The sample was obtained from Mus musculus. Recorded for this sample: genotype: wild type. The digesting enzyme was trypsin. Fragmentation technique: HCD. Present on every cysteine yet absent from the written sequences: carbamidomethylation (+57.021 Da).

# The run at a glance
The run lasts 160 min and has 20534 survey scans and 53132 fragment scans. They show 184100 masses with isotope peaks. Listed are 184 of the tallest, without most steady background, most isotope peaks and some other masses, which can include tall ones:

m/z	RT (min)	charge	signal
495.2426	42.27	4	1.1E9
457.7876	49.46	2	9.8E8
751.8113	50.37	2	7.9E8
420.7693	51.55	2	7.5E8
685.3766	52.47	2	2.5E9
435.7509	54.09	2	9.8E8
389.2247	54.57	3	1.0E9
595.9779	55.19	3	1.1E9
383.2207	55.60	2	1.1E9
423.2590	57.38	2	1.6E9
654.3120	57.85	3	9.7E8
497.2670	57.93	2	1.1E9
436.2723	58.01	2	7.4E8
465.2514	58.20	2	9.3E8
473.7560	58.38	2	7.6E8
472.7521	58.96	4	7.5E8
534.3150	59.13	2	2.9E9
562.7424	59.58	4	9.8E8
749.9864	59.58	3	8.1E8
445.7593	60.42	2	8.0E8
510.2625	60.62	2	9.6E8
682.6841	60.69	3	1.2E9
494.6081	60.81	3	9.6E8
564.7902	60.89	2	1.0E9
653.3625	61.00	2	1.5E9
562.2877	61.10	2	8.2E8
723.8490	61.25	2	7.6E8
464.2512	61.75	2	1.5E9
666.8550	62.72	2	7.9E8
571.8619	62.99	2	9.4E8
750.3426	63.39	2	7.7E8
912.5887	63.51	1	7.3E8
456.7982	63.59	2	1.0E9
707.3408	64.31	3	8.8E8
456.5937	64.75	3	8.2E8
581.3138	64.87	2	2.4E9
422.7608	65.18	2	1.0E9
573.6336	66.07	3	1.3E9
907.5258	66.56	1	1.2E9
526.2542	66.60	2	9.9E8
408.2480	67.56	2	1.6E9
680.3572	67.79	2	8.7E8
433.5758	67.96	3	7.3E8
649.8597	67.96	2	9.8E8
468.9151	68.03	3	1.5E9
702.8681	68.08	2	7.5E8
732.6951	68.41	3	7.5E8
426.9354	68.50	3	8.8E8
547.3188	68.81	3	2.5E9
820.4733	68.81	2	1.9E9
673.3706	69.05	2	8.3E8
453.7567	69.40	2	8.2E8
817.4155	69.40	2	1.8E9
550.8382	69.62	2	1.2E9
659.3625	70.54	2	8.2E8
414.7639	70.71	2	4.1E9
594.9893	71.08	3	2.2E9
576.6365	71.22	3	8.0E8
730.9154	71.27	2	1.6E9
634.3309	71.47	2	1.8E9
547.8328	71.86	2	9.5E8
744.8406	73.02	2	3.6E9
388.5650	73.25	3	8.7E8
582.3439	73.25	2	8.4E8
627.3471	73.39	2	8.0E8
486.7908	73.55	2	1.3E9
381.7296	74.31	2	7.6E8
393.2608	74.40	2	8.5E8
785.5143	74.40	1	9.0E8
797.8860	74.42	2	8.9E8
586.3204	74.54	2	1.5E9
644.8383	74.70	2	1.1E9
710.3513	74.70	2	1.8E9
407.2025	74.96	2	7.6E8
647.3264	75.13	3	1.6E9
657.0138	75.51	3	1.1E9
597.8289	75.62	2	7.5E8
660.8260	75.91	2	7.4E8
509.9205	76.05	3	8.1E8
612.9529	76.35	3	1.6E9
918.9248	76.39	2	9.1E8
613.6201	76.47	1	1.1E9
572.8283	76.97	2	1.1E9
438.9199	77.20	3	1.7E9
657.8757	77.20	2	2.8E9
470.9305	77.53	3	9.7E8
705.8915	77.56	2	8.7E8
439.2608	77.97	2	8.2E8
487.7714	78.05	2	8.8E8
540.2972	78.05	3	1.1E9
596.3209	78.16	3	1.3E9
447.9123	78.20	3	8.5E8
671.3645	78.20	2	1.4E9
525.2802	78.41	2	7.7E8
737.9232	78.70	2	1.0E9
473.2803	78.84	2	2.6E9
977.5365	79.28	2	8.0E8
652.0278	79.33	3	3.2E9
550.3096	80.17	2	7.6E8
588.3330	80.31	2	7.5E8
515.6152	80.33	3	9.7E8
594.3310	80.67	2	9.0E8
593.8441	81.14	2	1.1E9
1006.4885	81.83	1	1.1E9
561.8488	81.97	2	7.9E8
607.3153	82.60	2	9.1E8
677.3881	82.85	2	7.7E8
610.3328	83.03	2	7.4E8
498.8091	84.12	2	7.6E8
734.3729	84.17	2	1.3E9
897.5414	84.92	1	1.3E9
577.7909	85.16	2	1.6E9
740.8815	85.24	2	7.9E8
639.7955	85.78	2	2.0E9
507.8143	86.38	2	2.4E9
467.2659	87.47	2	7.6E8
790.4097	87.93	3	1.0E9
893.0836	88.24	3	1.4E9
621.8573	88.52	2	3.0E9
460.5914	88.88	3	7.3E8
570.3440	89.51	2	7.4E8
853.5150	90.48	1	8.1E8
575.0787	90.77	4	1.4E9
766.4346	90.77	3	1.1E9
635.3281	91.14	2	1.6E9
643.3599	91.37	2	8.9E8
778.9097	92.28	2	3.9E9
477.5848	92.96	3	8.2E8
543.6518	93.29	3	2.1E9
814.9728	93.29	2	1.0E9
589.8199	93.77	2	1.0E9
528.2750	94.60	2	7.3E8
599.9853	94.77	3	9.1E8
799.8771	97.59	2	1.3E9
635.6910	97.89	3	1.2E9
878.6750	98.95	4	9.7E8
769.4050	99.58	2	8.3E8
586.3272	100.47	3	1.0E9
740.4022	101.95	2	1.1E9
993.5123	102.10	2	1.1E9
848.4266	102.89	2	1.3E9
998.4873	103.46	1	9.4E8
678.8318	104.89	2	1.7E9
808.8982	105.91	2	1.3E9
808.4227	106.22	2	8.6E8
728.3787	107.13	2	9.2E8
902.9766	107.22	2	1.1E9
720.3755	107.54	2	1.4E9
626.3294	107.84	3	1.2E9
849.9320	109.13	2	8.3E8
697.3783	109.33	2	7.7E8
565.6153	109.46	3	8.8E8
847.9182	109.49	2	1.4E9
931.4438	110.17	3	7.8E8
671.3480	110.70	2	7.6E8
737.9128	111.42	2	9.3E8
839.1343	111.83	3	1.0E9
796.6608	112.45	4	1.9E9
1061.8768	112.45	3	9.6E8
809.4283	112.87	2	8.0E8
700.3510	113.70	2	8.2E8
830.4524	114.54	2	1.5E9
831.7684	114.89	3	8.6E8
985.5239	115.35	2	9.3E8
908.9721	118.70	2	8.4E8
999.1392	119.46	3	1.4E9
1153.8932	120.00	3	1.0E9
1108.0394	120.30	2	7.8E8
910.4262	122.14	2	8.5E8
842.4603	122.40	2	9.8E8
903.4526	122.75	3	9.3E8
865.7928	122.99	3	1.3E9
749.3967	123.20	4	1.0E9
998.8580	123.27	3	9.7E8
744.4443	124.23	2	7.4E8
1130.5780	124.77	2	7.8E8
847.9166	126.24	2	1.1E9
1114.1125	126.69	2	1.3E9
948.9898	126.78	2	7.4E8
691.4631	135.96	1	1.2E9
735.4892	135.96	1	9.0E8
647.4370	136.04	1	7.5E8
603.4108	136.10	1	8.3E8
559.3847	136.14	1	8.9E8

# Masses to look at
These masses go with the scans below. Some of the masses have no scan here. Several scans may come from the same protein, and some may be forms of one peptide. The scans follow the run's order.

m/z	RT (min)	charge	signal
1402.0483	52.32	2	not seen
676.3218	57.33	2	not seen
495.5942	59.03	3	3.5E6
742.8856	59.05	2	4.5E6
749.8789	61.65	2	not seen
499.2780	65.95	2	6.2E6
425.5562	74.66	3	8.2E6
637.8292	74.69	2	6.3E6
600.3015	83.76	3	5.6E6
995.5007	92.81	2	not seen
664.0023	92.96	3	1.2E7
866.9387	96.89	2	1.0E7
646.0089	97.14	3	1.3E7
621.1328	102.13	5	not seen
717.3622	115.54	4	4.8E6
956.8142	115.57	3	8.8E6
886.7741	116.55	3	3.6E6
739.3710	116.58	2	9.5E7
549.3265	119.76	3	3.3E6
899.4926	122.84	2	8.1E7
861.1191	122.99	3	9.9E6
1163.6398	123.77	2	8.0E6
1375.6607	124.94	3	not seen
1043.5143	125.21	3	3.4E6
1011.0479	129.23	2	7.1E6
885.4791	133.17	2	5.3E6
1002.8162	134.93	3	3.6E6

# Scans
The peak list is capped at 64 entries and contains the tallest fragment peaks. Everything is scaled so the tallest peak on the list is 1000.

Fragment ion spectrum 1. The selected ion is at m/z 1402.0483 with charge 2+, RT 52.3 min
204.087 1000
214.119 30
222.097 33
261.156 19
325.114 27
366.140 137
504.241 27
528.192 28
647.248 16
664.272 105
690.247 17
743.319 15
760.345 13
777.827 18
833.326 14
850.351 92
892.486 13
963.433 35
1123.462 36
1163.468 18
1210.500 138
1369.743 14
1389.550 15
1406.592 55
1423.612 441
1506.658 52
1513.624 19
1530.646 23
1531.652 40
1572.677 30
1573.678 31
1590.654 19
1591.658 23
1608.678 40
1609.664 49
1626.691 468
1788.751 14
Peak assignments: 261.16 is y2 +NK, 504.24 is y4 +NE, 664.27 is y5 +C, 850.35 is y6 +W, 963.43 is y7 +L, 1123.46 is y8 +C, 1210.50 is y9 +S, 214.12 is b2 +NV, 760.35 is b6, 1163.47 is b9 +CNE, 647.25 is y5-17, 833.33 is y6-17, 743.32 is b6-17, 204.09 is ox HexNAc, 366.14 is ox HexHexNAc, 528.19 is ox Hex2HexNAc, 1423.61 is Y0, 1626.69 is Y1
Shortlist:
* N[Glycan:HexNAc2Hex6]VSCLWCNENK picked at isotope +1 (high)

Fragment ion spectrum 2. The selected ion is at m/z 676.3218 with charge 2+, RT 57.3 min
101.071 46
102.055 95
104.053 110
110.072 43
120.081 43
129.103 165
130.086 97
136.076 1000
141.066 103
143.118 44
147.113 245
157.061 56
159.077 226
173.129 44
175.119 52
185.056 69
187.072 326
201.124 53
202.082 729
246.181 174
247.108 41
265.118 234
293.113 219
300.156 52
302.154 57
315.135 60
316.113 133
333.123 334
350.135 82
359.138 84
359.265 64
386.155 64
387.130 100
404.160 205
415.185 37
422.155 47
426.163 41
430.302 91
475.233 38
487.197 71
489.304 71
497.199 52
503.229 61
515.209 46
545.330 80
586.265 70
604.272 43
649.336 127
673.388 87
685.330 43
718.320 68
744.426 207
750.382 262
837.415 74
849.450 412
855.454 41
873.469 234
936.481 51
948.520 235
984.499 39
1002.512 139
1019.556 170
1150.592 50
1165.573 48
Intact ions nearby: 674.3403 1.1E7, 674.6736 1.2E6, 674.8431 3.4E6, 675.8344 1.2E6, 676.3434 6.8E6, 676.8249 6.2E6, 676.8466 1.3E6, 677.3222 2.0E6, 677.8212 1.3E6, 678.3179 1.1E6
Peak assignments: 147.11 is y1 +K, 246.18 is y2 +V, 359.27 is y3 +I, 430.30 is y4 +A, 545.33 is y5 +D, 673.39 is y6 +Q, 744.43 is y7 +A, 873.47 is y8 +E, 1002.51 is y9 +E, 1165.57 is y10 +Y, 187.07 is b2 +GE, 350.14 is b3 +Y, 129.10 is y1-18, 130.09 is y1-17, 855.45 is y8-18, 984.50 is y9-18, 159.08 is a2, 300.16 is DAI internal, 422.16 is EYE internal, 101.07 is Imm-Q, 102.06 is Imm-E, 136.08 is Imm-Y
Shortlist:
* GEYEEAQDAIVK (very high)

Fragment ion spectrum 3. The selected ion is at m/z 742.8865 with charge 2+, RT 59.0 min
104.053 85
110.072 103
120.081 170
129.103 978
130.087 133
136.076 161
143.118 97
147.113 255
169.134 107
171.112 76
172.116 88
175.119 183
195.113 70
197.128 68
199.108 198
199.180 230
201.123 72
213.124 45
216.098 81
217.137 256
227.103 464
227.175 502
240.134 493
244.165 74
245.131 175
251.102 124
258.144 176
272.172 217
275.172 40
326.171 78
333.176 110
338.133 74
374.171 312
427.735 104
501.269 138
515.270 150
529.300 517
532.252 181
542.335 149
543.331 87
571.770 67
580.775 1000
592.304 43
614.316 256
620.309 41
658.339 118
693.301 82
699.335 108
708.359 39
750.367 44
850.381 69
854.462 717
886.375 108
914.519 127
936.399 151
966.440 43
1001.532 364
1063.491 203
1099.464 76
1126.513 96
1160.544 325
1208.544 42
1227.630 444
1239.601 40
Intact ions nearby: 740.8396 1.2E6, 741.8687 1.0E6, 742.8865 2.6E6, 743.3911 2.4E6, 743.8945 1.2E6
Peak assignments: 147.11 is y1 +K, 333.18 is y3 +GE, 529.30 is y5 +PV, 658.34 is y6 +E, 854.46 is y8 +PV, 427.74 is y8^2, 1001.53 is y9 +F, 501.27 is y9^2, 1227.63 is y11 +PE, 614.32 is y11^2, 258.14 is b2 +KE, 129.10 is y1-18, 130.09 is y1-17, 240.13 is b2-18, 326.17 is PVE internal, 374.17 is PEF internal, 699.34 is PEFPVE internal, 120.08 is Imm-F
Shortlist:
* KEPEFPVEPVGEK (very high)
Likely interfering peptide: ILVPPTDTSGTEQK, 2+, precursor 743.40. Ions: 227.18 is b2, 275.17 is y2, 750.37 is y7, 966.44 is y9, 1063.49 is y10, 1160.54 is y11

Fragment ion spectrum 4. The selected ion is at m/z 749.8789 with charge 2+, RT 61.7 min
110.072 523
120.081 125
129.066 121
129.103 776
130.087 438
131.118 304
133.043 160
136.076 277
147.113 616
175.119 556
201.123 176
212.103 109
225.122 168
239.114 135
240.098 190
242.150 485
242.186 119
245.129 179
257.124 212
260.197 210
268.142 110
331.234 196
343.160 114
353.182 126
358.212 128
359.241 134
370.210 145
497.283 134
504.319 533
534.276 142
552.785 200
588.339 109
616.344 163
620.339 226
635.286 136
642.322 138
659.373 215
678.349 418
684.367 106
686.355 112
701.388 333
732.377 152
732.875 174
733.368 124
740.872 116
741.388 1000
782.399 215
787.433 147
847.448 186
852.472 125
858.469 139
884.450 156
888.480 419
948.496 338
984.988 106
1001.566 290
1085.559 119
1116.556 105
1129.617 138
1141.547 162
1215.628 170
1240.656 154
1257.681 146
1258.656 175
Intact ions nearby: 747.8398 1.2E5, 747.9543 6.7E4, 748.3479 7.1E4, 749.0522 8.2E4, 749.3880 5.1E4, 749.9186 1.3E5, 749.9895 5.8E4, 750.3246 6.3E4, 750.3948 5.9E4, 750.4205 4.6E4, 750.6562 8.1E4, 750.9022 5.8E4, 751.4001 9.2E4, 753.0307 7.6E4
Peak assignments: 175.12 is y1 +R, 635.29 is y6, 847.45 is y8 +VL, 948.50 is y9 +T, 1085.56 is y10 +H, 343.16 is b3 +DLN, 534.28 is y10-18^2, 733.37 is b7-18, 201.12 is a2, 740.87 is parent-18^2, 110.07 is Imm-H, 133.04 is Imm-C(cam)
Shortlist:
* DLNAHTVLAASCAR (high)
Likely interfering peptide: LQQQLTQAQEALK, 2+, precursor 749.92. Ions: 147.11 is y1, 242.15 is b2, 260.20 is y2, 331.23 is y3, 370.21 is b3, 588.34 is y5, 659.37 is y6, 787.43 is y7, 888.48 is y8, 1001.57 is y9, 1129.62 is y10, 1257.68 is y11

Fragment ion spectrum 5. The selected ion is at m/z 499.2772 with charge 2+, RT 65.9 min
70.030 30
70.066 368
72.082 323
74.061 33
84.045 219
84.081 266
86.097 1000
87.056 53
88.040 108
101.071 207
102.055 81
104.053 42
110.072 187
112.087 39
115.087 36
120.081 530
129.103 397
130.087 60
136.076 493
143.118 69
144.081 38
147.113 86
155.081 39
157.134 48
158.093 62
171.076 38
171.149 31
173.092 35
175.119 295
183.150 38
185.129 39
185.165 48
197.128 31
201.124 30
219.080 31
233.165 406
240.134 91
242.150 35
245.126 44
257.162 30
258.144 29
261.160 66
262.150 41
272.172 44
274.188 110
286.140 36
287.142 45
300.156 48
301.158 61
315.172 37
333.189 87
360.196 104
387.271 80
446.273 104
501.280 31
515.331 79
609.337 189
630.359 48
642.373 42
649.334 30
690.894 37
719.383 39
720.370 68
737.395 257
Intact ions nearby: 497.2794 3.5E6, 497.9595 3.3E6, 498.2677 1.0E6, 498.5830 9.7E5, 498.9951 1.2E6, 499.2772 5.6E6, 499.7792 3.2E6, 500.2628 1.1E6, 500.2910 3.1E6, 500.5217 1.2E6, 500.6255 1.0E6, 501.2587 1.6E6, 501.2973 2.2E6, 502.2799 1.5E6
Peak assignments: 175.12 is y1 +R, 262.15 is y2 +S, 333.19 is y3 +A, 446.27 is y4 +L, 609.34 is y5 +Y, 737.40 is y6 +Q, 261.16 is b2 +FI, 158.09 is y1-17, 245.13 is y2-17, 720.37 is y6-17, 360.20 is y6-18^2, 719.38 is b6-17, 233.17 is a2, 157.13 is LA-28 internal, 185.13 is LA internal, 242.15 is IQ internal, 84.05 is Imm-Q-17, 86.10 is Imm-L/I, 101.07 is Imm-Q, 112.09 is Imm-R-17, 120.08 is Imm-F, 136.08 is Imm-Y
Shortlist:
* FIQYLASR (very high)

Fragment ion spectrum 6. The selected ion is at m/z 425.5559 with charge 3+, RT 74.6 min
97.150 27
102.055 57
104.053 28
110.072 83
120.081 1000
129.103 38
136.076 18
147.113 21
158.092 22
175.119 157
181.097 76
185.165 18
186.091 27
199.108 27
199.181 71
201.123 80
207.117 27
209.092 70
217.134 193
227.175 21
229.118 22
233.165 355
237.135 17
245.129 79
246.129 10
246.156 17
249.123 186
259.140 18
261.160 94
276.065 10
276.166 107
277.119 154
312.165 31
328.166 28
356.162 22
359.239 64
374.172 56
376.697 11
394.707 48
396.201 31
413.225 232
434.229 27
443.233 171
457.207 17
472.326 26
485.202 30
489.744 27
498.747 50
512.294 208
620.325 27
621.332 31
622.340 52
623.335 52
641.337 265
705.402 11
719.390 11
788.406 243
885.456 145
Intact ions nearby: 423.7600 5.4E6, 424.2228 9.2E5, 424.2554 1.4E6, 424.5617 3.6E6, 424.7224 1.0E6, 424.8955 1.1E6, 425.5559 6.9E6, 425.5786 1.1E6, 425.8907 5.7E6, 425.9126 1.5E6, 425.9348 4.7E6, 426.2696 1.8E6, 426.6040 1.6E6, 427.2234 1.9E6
Peak assignments: 175.12 is y1 +R, 276.17 is y2 +T, 413.23 is y3 +H, 207.12 is y3^2, 512.29 is y4 +V, 641.34 is y5 +E, 788.41 is y6 +F, 394.71 is y6^2, 885.46 is y7 +P, 443.23 is y7^2, 261.16 is b2 +LF, 158.09 is y1-17, 259.14 is y2-17, 396.20 is y3-17, 312.17 is y5-18^2, 434.23 is y7-18^2, 498.75 is y8-18^2, 233.17 is a2, 201.12 is EV-28 internal, 217.13 is PF-28 internal, 229.12 is EV internal, 237.14 is VH internal, 245.13 is PF internal, 249.12 is FE-28 internal, 277.12 is FE internal, 356.16 is FEP-18 internal, 374.17 is FEP internal, 102.06 is Imm-E, 110.07 is Imm-H, 120.08 is Imm-F
Shortlist:
* LFEPFEVHTR (very high)

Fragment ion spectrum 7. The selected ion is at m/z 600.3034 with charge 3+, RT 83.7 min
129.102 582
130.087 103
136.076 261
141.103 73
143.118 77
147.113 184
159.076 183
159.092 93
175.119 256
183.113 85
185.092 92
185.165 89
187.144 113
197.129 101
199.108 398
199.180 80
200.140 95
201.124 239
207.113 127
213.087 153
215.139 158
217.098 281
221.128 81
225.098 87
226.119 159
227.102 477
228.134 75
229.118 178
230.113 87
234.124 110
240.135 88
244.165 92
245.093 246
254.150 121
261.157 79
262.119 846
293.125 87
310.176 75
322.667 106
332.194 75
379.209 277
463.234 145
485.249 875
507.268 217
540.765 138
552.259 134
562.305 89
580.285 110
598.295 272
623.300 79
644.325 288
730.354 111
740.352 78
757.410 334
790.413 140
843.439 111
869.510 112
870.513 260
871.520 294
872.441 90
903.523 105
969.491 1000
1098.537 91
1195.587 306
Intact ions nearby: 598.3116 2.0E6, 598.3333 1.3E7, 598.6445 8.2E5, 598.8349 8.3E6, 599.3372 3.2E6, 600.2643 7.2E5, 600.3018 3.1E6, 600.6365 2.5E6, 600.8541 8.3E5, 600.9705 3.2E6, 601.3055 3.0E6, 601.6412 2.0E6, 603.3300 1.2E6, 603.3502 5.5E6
Peak assignments: 175.12 is y1 +R, 379.21 is y3 +GF, 507.27 is y4 +Q, 644.33 is y5 +H, 322.67 is y5^2, 757.41 is y6 +I, 872.44 is y7 +D, 969.49 is y8 +P, 485.25 is y8^2, 1098.54 is y9 +E, 1195.59 is y10 +P, 598.30 is y10^2, 262.12 is b2 +FN, 540.77 is y9-18^2, 245.09 is b2-17, 730.35 is b14-18^2, 234.12 is a2, 159.08 is TG internal, 185.09 is PD-28 internal, 187.14 is LT-28 internal, 197.13 is LT-18 internal, 199.11 is PE-28 internal, 200.14 is NL-28 internal, 201.12 is DI-28 internal, 213.09 is PD internal, 215.14 is LT internal, 226.12 is GAP internal, 227.10 is PE internal, 228.13 is NL internal, 229.12 is DI internal, 230.11 is TGA internal
Shortlist:
* FNLTGAPEPDIHQGFR (very high)
Likely interfering peptide: HSPMVASSTLDIVMANK, 3+, precursor 600.97. Ions: 147.11 is y1, 225.10 is b2, 261.16 is y2, 332.19 is y3, 463.23 is y4, 552.26 is b5, 562.31 is y5, 623.30 is b6, 790.41 is y7

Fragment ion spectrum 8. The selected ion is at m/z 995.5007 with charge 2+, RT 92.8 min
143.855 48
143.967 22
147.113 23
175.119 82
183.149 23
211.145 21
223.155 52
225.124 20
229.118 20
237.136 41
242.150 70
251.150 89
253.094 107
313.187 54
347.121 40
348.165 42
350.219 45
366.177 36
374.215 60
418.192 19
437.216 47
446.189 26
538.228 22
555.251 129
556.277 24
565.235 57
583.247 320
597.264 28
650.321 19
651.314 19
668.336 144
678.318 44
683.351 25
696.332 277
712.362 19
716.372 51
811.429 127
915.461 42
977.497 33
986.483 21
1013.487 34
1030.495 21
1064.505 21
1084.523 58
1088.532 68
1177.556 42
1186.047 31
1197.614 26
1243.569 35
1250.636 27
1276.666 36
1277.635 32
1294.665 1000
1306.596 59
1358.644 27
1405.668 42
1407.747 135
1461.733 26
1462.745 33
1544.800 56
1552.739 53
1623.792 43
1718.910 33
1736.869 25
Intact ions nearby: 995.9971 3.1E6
Peak assignments: 175.12 is y1 +R, 712.36 is y6, 811.43 is y7 +V, 1013.49 is y9 +SD, 1084.52 is y10 +A, 1197.61 is y11 +I, 1294.67 is y12 +P, 1407.75 is y13 +L, 1544.80 is y14 +H, 347.12 is b4, 446.19 is b5 +V, 583.25 is b6 +H, 696.33 is b7 +L, 977.50 is b10 +PIA, 1276.67 is y12-18, 1277.64 is y12-17, 565.24 is b6-18, 678.32 is b7-18, 418.19 is a5, 555.25 is a6, 668.34 is a7, 986.48 is parent-18^2, 183.15 is LP-28 internal, 211.15 is LP internal, 223.16 is HL-28 internal, 237.14 is VH internal, 251.15 is HL internal, 350.22 is VHL internal
Shortlist:
* SSGDVHLPIASDVSTFTTR (very high)

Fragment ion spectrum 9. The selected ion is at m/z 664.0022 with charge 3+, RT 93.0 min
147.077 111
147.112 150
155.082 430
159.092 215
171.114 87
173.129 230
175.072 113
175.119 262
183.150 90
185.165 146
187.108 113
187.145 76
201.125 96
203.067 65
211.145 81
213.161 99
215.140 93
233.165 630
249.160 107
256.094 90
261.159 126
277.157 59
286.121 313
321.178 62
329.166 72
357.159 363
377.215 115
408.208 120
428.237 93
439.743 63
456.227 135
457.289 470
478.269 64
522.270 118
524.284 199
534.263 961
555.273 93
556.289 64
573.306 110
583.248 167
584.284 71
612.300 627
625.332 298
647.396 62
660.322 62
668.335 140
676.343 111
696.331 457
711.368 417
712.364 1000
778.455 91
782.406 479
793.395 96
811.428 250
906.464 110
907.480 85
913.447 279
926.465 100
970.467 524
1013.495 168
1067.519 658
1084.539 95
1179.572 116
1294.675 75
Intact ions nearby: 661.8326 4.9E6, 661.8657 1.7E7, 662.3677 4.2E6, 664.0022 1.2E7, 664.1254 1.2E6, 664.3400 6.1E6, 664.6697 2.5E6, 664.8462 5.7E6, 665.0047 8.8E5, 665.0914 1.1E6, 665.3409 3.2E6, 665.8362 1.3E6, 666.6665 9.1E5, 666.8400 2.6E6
Same neutral mass as scan 8, in a different charge state and at about the same time. Shared peaks include that scan's b6, b7, y1, y6, y7, y9, y10 and y12.
Peak assignments: 175.12 is y1 +R, 377.22 is y3 +TT, 524.28 is y4 +F, 625.33 is y5 +T, 712.36 is y6 +S, 811.43 is y7 +V, 926.47 is y8 +D, 1013.50 is y9 +S, 1084.54 is y10 +A, 1294.68 is y12 +PI, 175.07 is b2 +SS, 583.25 is b6, 696.33 is b7 +L, 793.40 is b8 +P, 906.46 is b9 +I, 1179.57 is b12 +ASD, 1067.52 is y10-17, 534.26 is y10-17^2, 147.08 is a2, 668.34 is a7
Shortlist:
* SSGDVHLPIASDVSTFTTR (very high)
Likely interfering peptide: FLPGMAVGFSSSK, 2+, precursor 664.34. Ions: 147.11 is y1, 261.16 is b2, 321.18 is y3, 408.21 is y4, 612.30 is y6, 711.37 is y7, 782.41 is y8, 913.45 is y9, 970.47 is y10

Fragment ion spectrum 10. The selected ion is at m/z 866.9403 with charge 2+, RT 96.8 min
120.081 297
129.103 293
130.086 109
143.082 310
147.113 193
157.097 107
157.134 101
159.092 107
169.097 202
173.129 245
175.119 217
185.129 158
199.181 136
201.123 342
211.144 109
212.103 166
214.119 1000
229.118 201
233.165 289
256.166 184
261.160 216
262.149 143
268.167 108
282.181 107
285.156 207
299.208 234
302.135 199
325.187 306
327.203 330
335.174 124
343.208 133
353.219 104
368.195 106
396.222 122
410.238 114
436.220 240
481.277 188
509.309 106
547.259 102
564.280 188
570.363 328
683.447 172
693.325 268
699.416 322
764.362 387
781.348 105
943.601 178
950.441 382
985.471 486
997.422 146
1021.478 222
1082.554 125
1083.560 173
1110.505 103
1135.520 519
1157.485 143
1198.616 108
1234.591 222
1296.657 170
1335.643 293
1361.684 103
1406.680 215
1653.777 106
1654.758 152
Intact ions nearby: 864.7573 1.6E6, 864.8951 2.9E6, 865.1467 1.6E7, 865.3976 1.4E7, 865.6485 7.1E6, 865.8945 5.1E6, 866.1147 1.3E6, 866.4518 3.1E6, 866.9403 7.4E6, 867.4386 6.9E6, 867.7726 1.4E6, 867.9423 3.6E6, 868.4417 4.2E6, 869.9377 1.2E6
Peak assignments: 147.11 is y1 +K, 335.17 is y3 +GM, 436.22 is y4 +T, 564.28 is y5 +Q, 693.33 is y6 +E, 764.36 is y7 +A, 950.44 is y8 +W, 1021.48 is y9 +A, 1135.52 is y10 +N, 1234.59 is y11 +V, 1335.64 is y12 +T, 1406.68 is y13 +A, 143.08 is b2 +AA, 214.12 is b3 +A, 327.20 is b4 +L, 129.10 is y1-18, 130.09 is y1-17, 547.26 is y5-17, 481.28 is b6-18, 299.21 is a4, 256.17 is AAL internal, 285.16 is VNA internal, 159.09 is Imm-W
Shortlist:
* AAALATVNAWAEQTGMK (very high)

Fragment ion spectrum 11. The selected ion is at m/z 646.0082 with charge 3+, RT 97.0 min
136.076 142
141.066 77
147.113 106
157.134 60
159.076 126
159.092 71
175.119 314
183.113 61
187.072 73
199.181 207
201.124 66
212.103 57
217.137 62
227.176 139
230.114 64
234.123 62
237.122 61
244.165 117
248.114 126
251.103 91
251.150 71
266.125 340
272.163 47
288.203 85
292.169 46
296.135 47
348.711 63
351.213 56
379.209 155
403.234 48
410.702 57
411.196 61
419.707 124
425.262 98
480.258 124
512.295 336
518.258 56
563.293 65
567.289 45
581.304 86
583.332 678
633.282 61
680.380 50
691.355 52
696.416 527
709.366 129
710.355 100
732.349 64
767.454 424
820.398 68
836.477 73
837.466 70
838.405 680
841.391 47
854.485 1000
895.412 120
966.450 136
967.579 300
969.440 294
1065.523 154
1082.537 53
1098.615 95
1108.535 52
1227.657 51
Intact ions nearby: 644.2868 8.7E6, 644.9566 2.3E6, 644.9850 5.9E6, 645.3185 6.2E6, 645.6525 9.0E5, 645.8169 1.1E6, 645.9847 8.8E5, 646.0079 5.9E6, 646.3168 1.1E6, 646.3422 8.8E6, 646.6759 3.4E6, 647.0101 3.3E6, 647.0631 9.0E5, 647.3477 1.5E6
Peak assignments: 175.12 is y1 +R, 288.20 is y2 +I, 425.26 is y3 +H, 512.30 is y4 +S, 583.33 is y5 +A, 292.17 is y5^2, 696.42 is y6 +L, 348.71 is y6^2, 767.45 is y7 +A, 854.49 is y8 +S, 1098.62 is y10 +ML, 1227.66 is y11 +E, 266.13 is b3 +GAH, 379.21 is b4 +L, 480.26 is b5 +T, 581.30 is b6 +T, 709.37 is b7 +Q, 838.41 is b8 +E, 419.71 is b8^2, 969.44 is b9 +M, 1082.54 is b10 +L, 836.48 is y8-18, 837.47 is y8-17, 248.11 is b3-18, 563.29 is b6-18, 691.36 is b7-18, 820.40 is b8-18, 410.70 is b8-18^2, 411.20 is b8-17^2, 351.21 is a4, 141.07 is SA-18 internal, 159.08 is SA internal, 183.11 is LS-18 internal, 201.12 is LS internal, 212.10 is TQ-18 internal, 230.11 is TQ internal, 251.15 is HL internal, 272.16 is LSA internal, 296.14 is ASH internal
Shortlist:
* GAHLTTQEMLSALASHIR (very high)

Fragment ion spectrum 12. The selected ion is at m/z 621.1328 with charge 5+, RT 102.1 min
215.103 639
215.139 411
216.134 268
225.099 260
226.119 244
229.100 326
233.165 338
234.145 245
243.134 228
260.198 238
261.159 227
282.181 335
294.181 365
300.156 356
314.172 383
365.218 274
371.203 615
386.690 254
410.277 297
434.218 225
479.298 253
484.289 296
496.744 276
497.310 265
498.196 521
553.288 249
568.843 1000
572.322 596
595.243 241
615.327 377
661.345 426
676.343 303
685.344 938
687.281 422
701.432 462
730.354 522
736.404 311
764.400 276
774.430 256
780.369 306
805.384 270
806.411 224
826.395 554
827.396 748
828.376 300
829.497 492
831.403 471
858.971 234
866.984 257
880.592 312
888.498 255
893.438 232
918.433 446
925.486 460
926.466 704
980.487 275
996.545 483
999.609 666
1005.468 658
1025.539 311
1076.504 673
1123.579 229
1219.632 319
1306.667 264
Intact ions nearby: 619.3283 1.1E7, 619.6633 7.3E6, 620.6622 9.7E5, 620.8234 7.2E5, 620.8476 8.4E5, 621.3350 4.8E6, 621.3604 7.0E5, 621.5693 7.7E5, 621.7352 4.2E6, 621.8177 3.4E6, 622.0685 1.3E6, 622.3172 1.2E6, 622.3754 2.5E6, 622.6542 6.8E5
Peak assignments: 234.15 is y2 +SK, 371.20 is y3 +H, 484.29 is y4 +L, 615.33 is y5 +M, 730.35 is y6 +D, 831.40 is y7 +T, 918.43 is y8 +S, 1005.47 is y9 +S, 1076.50 is y10 +A, 685.34 is y13^2 +PPV, 1123.58 is b10, 866.98 is b16^2, 216.13 is y2-18, 676.34 is y13-18^2, 498.20 is b4-17, 595.24 is b5-17, 805.38 is b7-17, 496.74 is b9-18^2, 553.29 is b10-18^2, 1219.63 is b11-17, 1306.67 is b12-17, 282.18 is PAI internal, 294.18 is PPV internal, 365.22 is PPVA internal, 410.28 is KPAI internal
Shortlist:
* QDDRPPLTSLLSKPAIPPVASSTDMLHSK (high)

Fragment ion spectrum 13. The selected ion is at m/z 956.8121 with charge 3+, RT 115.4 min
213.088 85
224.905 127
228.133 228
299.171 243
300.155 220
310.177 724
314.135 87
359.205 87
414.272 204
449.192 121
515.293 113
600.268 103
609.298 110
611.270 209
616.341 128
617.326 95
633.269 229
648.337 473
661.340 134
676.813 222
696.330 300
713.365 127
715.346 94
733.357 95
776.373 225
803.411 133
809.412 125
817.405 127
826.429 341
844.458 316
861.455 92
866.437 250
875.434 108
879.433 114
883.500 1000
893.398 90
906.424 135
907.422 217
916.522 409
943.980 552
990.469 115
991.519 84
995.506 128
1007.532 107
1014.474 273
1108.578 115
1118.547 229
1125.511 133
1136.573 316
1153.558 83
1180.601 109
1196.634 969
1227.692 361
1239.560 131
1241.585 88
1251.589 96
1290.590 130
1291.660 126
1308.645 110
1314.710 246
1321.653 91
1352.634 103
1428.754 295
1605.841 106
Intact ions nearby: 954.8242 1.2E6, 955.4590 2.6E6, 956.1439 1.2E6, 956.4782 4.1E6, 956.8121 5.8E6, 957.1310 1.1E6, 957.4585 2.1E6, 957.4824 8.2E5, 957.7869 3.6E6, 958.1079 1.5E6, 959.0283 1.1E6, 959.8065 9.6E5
Peak assignments: 906.42 is y8, 817.41 is y15^2, 1241.59 is y22^2, 879.43 is b7, 1007.53 is b8 +K, 1136.57 is b9 +E, 617.33 is b10^2 +P, 1118.55 is b9-18, 1108.58 is a9, 907.42 is y8 13C
Shortlist:
* RDIMSIYKEPPPGMFVVPDTVDMTK picked at isotope +2 (low)

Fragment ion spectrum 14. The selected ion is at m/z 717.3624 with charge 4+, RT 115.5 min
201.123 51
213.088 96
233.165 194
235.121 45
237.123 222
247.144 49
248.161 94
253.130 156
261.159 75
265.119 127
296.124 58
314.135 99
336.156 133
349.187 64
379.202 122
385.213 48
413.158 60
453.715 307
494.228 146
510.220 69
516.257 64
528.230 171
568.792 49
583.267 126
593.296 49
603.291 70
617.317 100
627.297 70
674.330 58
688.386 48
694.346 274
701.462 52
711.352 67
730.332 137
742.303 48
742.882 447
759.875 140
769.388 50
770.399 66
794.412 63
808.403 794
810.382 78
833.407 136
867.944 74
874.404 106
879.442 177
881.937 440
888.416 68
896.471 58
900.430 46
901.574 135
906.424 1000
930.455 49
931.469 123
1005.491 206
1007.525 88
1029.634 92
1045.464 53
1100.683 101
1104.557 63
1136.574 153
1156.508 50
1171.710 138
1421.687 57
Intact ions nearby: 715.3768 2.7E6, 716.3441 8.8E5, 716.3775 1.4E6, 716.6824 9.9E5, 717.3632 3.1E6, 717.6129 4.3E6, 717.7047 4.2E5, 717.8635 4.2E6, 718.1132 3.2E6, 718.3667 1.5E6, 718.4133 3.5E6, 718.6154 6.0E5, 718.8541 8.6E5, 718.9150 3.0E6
Peak assignments: 248.16 is y2 +TK, 379.20 is y3 +M, 494.23 is y4 +D, 593.30 is y5 +V, 694.35 is y6 +T, 906.42 is y8 +PD, 453.72 is y8^2, 1005.49 is y9 +V, 1104.56 is y10 +V, 930.46 is y17^2, 516.26 is b4, 603.29 is b5 +S, 879.44 is b7 +IY, 1007.53 is b8 +K, 1136.57 is b9 +E, 568.79 is b9^2, 617.32 is b10^2 +P, 742.88 is b13^2 +PPG, 808.40 is b14^2 +M, 881.94 is b15^2 +F, 931.47 is b16^2 +V, 888.42 is y8-18, 1421.69 is y13-18, 759.88 is y14-18^2, 201.12 is SI internal, 213.09 is PD internal, 247.14 is FV internal, 296.12 is PDT-18 internal, 314.14 is PDT internal, 349.19 is PPPG internal, 528.23 is PDTVD internal, 627.30 is PPPGMF internal
Shortlist:
* RDIMSIYKEPPPGMFVVPDTVDMTK (very high)

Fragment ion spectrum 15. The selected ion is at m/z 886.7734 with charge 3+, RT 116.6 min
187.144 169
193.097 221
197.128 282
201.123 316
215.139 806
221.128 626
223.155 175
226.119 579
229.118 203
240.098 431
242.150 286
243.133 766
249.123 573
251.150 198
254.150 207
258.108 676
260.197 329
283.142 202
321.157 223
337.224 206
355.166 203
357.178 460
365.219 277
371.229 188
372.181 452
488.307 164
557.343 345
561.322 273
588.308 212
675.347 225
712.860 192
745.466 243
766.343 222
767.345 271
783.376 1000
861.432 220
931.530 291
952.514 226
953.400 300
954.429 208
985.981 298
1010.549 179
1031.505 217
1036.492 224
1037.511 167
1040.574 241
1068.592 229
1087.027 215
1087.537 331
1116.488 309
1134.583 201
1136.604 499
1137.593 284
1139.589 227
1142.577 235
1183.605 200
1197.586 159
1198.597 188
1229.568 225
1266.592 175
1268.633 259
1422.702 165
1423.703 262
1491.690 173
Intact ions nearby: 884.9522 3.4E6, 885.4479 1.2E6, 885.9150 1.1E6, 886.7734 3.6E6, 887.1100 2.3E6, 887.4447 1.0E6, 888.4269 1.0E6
Peak assignments: 260.20 is y2 +LK, 488.31 is y4 +VE, 985.98 is y16^2, 1087.03 is y18^2 +TT, 243.13 is b2 +IE, 371.23 is y3-18, 215.14 is a2, 1087.54 is y18^2 13C
Shortlist:
* IEELTTPYFRDDELSCTVVELK picked at isotope +1 (high)

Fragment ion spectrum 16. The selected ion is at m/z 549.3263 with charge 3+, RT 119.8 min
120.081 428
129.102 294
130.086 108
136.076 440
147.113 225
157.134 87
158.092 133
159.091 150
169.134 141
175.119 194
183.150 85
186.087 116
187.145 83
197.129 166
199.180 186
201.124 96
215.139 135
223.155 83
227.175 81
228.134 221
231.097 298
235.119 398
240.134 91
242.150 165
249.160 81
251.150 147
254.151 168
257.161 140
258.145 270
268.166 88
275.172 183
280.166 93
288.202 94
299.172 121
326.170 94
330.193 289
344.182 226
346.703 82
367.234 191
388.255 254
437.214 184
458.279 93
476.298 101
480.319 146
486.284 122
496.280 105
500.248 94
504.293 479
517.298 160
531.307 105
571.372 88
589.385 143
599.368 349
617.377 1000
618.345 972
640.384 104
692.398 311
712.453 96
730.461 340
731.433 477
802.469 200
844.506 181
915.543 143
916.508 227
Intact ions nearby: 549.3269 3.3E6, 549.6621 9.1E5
Peak assignments: 147.11 is y1 +K, 275.17 is y2 +Q, 388.26 is y3 +L, 517.30 is y4 +E, 618.35 is y5 +T, 731.43 is y6 +I, 802.47 is y7 +A, 916.51 is y8 +N, 235.12 is b2 +HP, 504.29 is b5 +IGV, 617.38 is b6 +L, 730.46 is b7 +L, 844.51 is b8 +N, 915.54 is b9 +A, 458.28 is b9^2, 129.10 is y1-18, 130.09 is y1-17, 257.16 is y2-18, 258.15 is y2-17, 330.19 is b3-18, 486.28 is b5-18, 599.37 is b6-18, 712.45 is b7-18, 476.30 is a5, 589.39 is a6, 158.09 is NA-28 internal, 186.09 is NA internal, 187.15 is IT-28 internal, 197.13 is IT-18 internal, 199.18 is LL-28 internal, 215.14 is IT internal, 227.18 is LL internal, 228.13 is LN internal, 231.10 is TE internal, 242.15 is LQ internal, 268.17 is PIG internal, 299.17 is LNA internal, 326.17 is ITE-18 internal, 344.18 is ITE internal, 367.23 is PIGV internal, 480.32 is PIGVL internal
Shortlist:
* HPIGVLLNAITELQK (very high)

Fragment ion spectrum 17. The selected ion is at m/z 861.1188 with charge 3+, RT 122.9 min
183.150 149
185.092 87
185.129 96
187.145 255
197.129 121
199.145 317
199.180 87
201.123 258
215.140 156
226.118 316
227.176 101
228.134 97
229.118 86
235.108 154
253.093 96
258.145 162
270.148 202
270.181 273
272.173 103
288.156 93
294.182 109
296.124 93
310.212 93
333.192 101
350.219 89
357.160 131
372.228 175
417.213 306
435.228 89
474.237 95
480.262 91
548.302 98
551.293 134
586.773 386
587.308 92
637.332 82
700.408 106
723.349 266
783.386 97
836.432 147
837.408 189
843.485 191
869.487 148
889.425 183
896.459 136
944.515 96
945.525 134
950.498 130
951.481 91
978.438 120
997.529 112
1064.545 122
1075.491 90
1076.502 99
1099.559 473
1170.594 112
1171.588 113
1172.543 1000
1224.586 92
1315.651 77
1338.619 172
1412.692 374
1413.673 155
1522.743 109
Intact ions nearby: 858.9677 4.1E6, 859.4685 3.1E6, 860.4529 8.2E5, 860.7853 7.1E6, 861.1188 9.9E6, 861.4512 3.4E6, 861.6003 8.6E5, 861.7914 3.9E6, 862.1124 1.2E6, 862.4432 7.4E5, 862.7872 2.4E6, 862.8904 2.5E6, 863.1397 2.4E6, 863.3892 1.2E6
Peak assignments: 272.17 is y2 +PR, 889.43 is y7, 1099.56 is y9 +PI, 1315.65 is y11 +SE, 1412.69 is y12 +P, 227.18 is b2 +IL, 700.41 is b6, 228.13 is y4-17^2, 310.21 is b3-18, 199.18 is a2
Shortlist:
* ILTCVLLPQMPSEPICQESLPR (high)

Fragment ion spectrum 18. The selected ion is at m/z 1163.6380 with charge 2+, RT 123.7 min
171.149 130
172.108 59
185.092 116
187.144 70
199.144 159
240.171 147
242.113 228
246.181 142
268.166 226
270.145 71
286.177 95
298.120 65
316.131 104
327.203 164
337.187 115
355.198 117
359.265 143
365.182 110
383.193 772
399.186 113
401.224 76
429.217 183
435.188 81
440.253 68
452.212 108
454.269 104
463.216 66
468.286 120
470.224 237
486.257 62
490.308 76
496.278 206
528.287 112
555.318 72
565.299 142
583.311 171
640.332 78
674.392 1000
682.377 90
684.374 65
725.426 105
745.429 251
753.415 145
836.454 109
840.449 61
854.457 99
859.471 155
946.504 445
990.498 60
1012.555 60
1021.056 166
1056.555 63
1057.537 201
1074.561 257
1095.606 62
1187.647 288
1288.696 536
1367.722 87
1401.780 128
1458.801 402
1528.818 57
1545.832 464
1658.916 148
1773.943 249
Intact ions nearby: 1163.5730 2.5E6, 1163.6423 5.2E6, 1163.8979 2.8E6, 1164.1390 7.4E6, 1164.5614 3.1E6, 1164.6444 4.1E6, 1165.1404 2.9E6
Peak assignments: 246.18 is y2 +VK, 359.27 is y3 +L, 490.31 is y4 +M, 674.39 is y6 +PS, 745.43 is y7 +A, 859.47 is y8 +N, 946.50 is y9 +S, 1074.56 is y10 +Q, 1187.65 is y11 +L, 1288.70 is y12 +T, 1401.78 is y13 +L, 1458.80 is y14 +G, 1545.83 is y15 +S, 1658.92 is y16 +L, 1773.94 is y17 +D, 1021.06 is y20^2 +PGI, 199.14 is b2 +VV, 286.18 is b3 +S, 440.25 is b5 +PG, 1056.56 is y10-18, 1057.54 is y10-17, 1528.82 is y15-17, 268.17 is b3-18, 171.15 is a2, 185.09 is SP internal, 242.11 is SPG internal, 298.12 is PSM-18 internal, 316.13 is PSM internal, 355.20 is SPGI internal, 383.19 is PGID internal, 429.22 is PSML internal, 496.28 is PGIDL internal, 528.29 is PSMLV internal, 583.31 is PGIDLS internal
Shortlist:
* VVSPGIDLSGLTLQSNAPSMLVK (very high)

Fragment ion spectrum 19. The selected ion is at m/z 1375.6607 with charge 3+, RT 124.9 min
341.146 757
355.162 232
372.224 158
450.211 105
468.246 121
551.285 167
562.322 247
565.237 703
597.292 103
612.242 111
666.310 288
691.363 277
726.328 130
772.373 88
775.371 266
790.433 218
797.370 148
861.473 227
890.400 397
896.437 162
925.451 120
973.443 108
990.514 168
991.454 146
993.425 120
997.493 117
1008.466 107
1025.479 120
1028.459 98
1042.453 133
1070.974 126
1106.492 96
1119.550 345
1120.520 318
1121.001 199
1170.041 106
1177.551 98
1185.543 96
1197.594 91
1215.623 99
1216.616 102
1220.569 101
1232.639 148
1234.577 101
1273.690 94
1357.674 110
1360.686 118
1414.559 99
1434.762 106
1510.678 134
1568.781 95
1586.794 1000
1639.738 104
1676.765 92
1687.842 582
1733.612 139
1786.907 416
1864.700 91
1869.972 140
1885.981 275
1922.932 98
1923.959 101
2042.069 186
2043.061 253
Peak assignments: 562.32 is y5, 691.36 is y6 +E, 790.43 is y7 +V, 861.47 is y8 +A, 990.51 is y9 +E, 1232.64 is y11 +IE, 1360.69 is y12 +Q, 1586.79 is y14 +PE, 1687.84 is y15 +T, 1786.91 is y16 +V, 1885.98 is y17 +V, 2042.07 is y19 +GV, 450.21 is b4, 565.24 is b5 +D, 775.37 is b7 +PI, 890.40 is b8 +D, 991.45 is b9 +T, 1119.55 is b10 +K, 1234.58 is b11 +D, 1510.68 is b13 +FE, 1042.45 is b18^2, 1070.97 is b19^2 +G, 1120.52 is b20^2 +V, 1170.04 is b21^2 +V, 551.29 is y10-18^2, 1215.62 is y11-17, 1568.78 is y14-18, 973.44 is b9-18, 341.15 is PQD internal, 355.16 is PEQ internal, 468.25 is PEQI internal, 597.29 is PEQIE internal, 666.31 is PQDPID internal, 726.33 is PEQIEE internal, 1216.62 is y11-17 13C, 2043.06 is y19 13C
Shortlist:
* SHPQDPIDTKDFEQECGVGVVVTPEQIEEAVESTINK (very high)

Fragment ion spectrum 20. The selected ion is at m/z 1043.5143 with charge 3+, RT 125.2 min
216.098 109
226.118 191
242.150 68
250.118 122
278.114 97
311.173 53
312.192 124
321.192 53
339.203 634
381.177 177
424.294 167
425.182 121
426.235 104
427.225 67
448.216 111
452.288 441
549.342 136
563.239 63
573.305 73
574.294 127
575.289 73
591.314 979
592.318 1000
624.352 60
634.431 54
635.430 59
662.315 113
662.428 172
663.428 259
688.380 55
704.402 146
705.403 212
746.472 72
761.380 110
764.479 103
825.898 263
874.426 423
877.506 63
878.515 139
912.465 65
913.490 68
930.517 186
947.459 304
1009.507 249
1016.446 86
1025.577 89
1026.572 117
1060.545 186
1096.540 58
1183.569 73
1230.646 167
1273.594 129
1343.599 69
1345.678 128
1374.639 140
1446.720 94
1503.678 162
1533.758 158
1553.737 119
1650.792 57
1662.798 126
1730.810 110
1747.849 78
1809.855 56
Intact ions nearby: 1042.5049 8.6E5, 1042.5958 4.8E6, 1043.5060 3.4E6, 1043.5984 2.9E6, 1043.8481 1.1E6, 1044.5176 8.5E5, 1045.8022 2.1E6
Peak assignments: 624.35 is y6, 912.47 is y10, 1009.51 is y11 +P, 1096.54 is y12 +S, 1183.57 is y13 +S, 1343.60 is y14 +C, 1553.74 is y16 +PL, 1650.79 is y17 +P, 825.90 is y17^2, 1747.85 is y18 +P, 874.43 is y18^2, 448.22 is y10-17^2, 1730.81 is y18-17
Shortlist:
* YLSWFLPTEGSVPPPLCSSPGGSSPSPAPR picked at isotope +1 (high)

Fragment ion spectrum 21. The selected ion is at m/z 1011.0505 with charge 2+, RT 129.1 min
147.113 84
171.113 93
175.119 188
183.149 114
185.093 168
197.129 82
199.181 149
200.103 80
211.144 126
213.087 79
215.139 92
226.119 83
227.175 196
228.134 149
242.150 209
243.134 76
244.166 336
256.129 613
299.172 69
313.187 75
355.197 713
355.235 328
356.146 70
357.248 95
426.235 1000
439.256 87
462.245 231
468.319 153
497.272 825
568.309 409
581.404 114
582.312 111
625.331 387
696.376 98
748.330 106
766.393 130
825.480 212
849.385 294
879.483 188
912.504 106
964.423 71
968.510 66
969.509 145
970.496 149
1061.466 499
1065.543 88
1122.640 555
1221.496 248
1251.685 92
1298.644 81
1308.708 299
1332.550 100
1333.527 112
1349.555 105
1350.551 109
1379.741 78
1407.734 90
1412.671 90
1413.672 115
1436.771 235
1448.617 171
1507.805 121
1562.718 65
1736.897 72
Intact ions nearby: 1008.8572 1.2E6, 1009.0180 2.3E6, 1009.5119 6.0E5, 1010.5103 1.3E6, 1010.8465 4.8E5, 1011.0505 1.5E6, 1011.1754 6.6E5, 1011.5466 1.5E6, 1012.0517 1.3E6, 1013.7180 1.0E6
Peak assignments: none made
Shortlist: unknown

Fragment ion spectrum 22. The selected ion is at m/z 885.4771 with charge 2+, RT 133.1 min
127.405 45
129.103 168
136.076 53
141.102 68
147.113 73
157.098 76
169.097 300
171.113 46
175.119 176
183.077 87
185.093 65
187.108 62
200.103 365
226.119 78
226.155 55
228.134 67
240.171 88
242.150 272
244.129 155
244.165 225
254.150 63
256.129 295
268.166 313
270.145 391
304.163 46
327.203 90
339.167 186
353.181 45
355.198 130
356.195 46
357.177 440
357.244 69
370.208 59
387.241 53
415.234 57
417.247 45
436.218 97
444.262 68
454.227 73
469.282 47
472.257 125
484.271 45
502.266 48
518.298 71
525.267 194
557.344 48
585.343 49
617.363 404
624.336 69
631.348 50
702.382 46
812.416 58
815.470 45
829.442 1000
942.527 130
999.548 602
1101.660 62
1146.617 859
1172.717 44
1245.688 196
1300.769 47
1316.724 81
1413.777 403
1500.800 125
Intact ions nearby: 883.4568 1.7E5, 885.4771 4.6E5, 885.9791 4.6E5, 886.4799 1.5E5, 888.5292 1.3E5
Peak assignments: 175.12 is y1 +R, 304.16 is y2 +E, 417.25 is y3 +L, 518.30 is y4 +T, 617.36 is y5 +V, 829.44 is y7 +PD, 942.53 is y8 +I, 999.55 is y9 +G, 1146.62 is y10 +F, 1245.69 is y11 +V, 1316.72 is y12 +A, 1413.78 is y13 +P, 1500.80 is y14 +S, 270.15 is b3 +[Acetyl]-AGV, 357.18 is b4 +S, 454.23 is b5 +P, 525.27 is b6 +A, 624.34 is b7 +V, 812.42 is y7-17, 339.17 is b4-18, 436.22 is b5-18, 242.15 is a3, 129.10 is GV-28 internal, 141.10 is PA-28 internal, 157.10 is GV internal, 169.10 is PA internal, 171.11 is AV internal, 185.09 is SP internal, 187.11 is VS internal, 226.12 is GVS-18 internal, 244.13 is GVS internal, 256.13 is SPA internal, 268.17 is PAV internal, 355.20 is VSPA internal, 415.23 is PAVF internal, 472.26 is PAVFG internal, 585.34 is PAVFGI internal
Shortlist:
* [Acetyl]-AGVSPAVFGIPDVTLER (very high)

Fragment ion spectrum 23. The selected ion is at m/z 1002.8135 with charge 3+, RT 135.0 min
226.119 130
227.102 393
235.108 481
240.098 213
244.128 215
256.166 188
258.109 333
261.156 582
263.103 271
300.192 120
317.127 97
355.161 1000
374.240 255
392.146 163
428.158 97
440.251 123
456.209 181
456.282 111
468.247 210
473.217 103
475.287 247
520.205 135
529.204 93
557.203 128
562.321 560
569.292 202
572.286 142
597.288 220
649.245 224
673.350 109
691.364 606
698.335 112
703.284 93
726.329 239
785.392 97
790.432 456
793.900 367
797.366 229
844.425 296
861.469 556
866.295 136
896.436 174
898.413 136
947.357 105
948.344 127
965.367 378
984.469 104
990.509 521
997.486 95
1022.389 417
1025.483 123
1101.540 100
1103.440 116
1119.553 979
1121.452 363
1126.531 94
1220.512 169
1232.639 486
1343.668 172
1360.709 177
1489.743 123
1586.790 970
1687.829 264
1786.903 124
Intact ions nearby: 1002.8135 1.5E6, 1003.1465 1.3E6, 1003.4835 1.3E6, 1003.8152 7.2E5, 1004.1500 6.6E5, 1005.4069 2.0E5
Against scan 19, this peptide measures about 1118.54 Da lighter. The peaks in common include scan 19's y7, y8, y9, y11, y12, y14, y15 and y16. Moved by the same mass: scan 19's b13 to 392.15 (b3 here).
Peak assignments: 261.16 is y2 +NK, 374.24 is y3 +I, 475.29 is y4 +T, 562.32 is y5 +S, 691.36 is y6 +E, 790.43 is y7 +V, 861.47 is y8 +A, 990.51 is y9 +E, 1119.55 is y10 +E, 1232.64 is y11 +I, 1360.71 is y12 +Q, 1489.74 is y13 +E, 1586.79 is y14 +P, 793.90 is y14^2, 1687.83 is y15 +T, 844.43 is y15^2, 1786.90 is y16 +V, 263.10 is b2 +DF, 392.15 is b3 +E, 520.21 is b4 +Q, 649.25 is b5 +E, 866.30 is b7 +CG, 965.37 is b8 +V, 1022.39 is b9 +G, 1121.45 is b10 +V, 244.13 is y2-17, 673.35 is y6-18, 1101.54 is y10-18, 1343.67 is y12-17, 785.39 is y14-17^2, 947.36 is b8-18, 948.34 is b8-17, 1103.44 is b10-18, 235.11 is a2, 227.10 is PE internal, 240.10 is EQ-18 internal, 256.17 is VGV internal, 258.11 is EQ internal, 300.19 is VVT internal, 317.13 is CGV internal, 355.16 is PEQ internal, 456.21 is TPEQ internal, 468.25 is PEQI internal, 597.29 is PEQIE internal, 726.33 is PEQIEE internal
Shortlist:
* DFEQECGVGVVVTPEQIEEAVESTINK (very high)

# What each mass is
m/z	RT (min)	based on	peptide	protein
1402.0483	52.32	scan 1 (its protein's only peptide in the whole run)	N[Glycan:HexNAc2Hex6]VSCLWCNENK picked at isotope +1	Pttg1ip (rests on one peptide)
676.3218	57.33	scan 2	GEYEEAQDAIVK	Msh2
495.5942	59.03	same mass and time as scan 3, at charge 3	KEPEFPVEPVGEK	Rock2
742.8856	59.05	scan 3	KEPEFPVEPVGEK	Rock2
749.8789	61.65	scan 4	DLNAHTVLAASCAR	Them6
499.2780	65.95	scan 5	FIQYLASR	Picalm (or a close relative)
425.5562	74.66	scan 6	LFEPFEVHTR	Them6
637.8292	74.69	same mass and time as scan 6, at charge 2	LFEPFEVHTR	Them6
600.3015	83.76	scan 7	FNLTGAPEPDIHQGFR	Serpina3h
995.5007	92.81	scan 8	SSGDVHLPIASDVSTFTTR	Picalm
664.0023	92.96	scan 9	SSGDVHLPIASDVSTFTTR	Picalm
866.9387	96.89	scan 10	AAALATVNAWAEQTGMK	Ckap5
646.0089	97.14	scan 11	GAHLTTQEMLSALASHIR	Mrpl53
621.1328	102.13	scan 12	QDDRPPLTSLLSKPAIPPVASSTDMLHSK	Ckap5
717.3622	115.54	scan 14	RDIMSIYKEPPPGMFVVPDTVDMTK	Ube2z
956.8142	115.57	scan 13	RDIMSIYKEPPPGMFVVPDTVDMTK picked at isotope +2 (only a guess)	Ube2z, if the peptide is right
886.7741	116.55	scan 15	IEELTTPYFRDDELSCTVVELK picked at isotope +1	Serpina3h
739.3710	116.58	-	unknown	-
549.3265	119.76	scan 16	HPIGVLLNAITELQK	Memo1
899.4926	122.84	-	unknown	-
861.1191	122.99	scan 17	ILTCVLLPQMPSEPICQESLPR	Lrrc1
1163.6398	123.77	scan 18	VVSPGIDLSGLTLQSNAPSMLVK	Smad4
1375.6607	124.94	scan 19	SHPQDPIDTKDFEQECGVGVVVTPEQIEEAVESTINK	Qars1
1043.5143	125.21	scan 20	YLSWFLPTEGSVPPPLCSSPGGSSPSPAPR picked at isotope +1	Smpd4
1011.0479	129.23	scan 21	unknown	-
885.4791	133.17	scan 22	[Acetyl]-AGVSPAVFGIPDVTLER	Serpina3h
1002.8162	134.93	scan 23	DFEQECGVGVVVTPEQIEEAVESTINK	Qars1

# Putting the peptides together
- Scans 4 and 6: 2 peptides of Protein THEM6 (Them6, Q80ZW2). These scans cover residues 93-106 and 113-122 of its 207 residues.
- Scans 5, 8 and 9: 2 peptides of Phosphatidylinositol-binding clathrin assembly protein (Picalm, Q7M6Y3). These scans cover residues 93-100 and 443-461 of its 660 residues. 1 of the peptides could also come from a close relative.
- Scans 7, 15 and 22: 3 peptides of Serpina3h protein (Serpina3h, A2RTV1). These scans cover residues 2-18, 94-109 and 235-256 of its 409 residues.
- Scans 10 and 12: 2 peptides of Cytoskeleton-associated protein 5 (Ckap5, A2AGT5). These scans cover residues 959-975 and 1953-1981 of its 2032 residues.
- Scans 19 and 23: 2 peptides of Glutamine--tRNA ligase (Qars1, Q8BML9). These scans cover residues 96-132 of its 775 residues.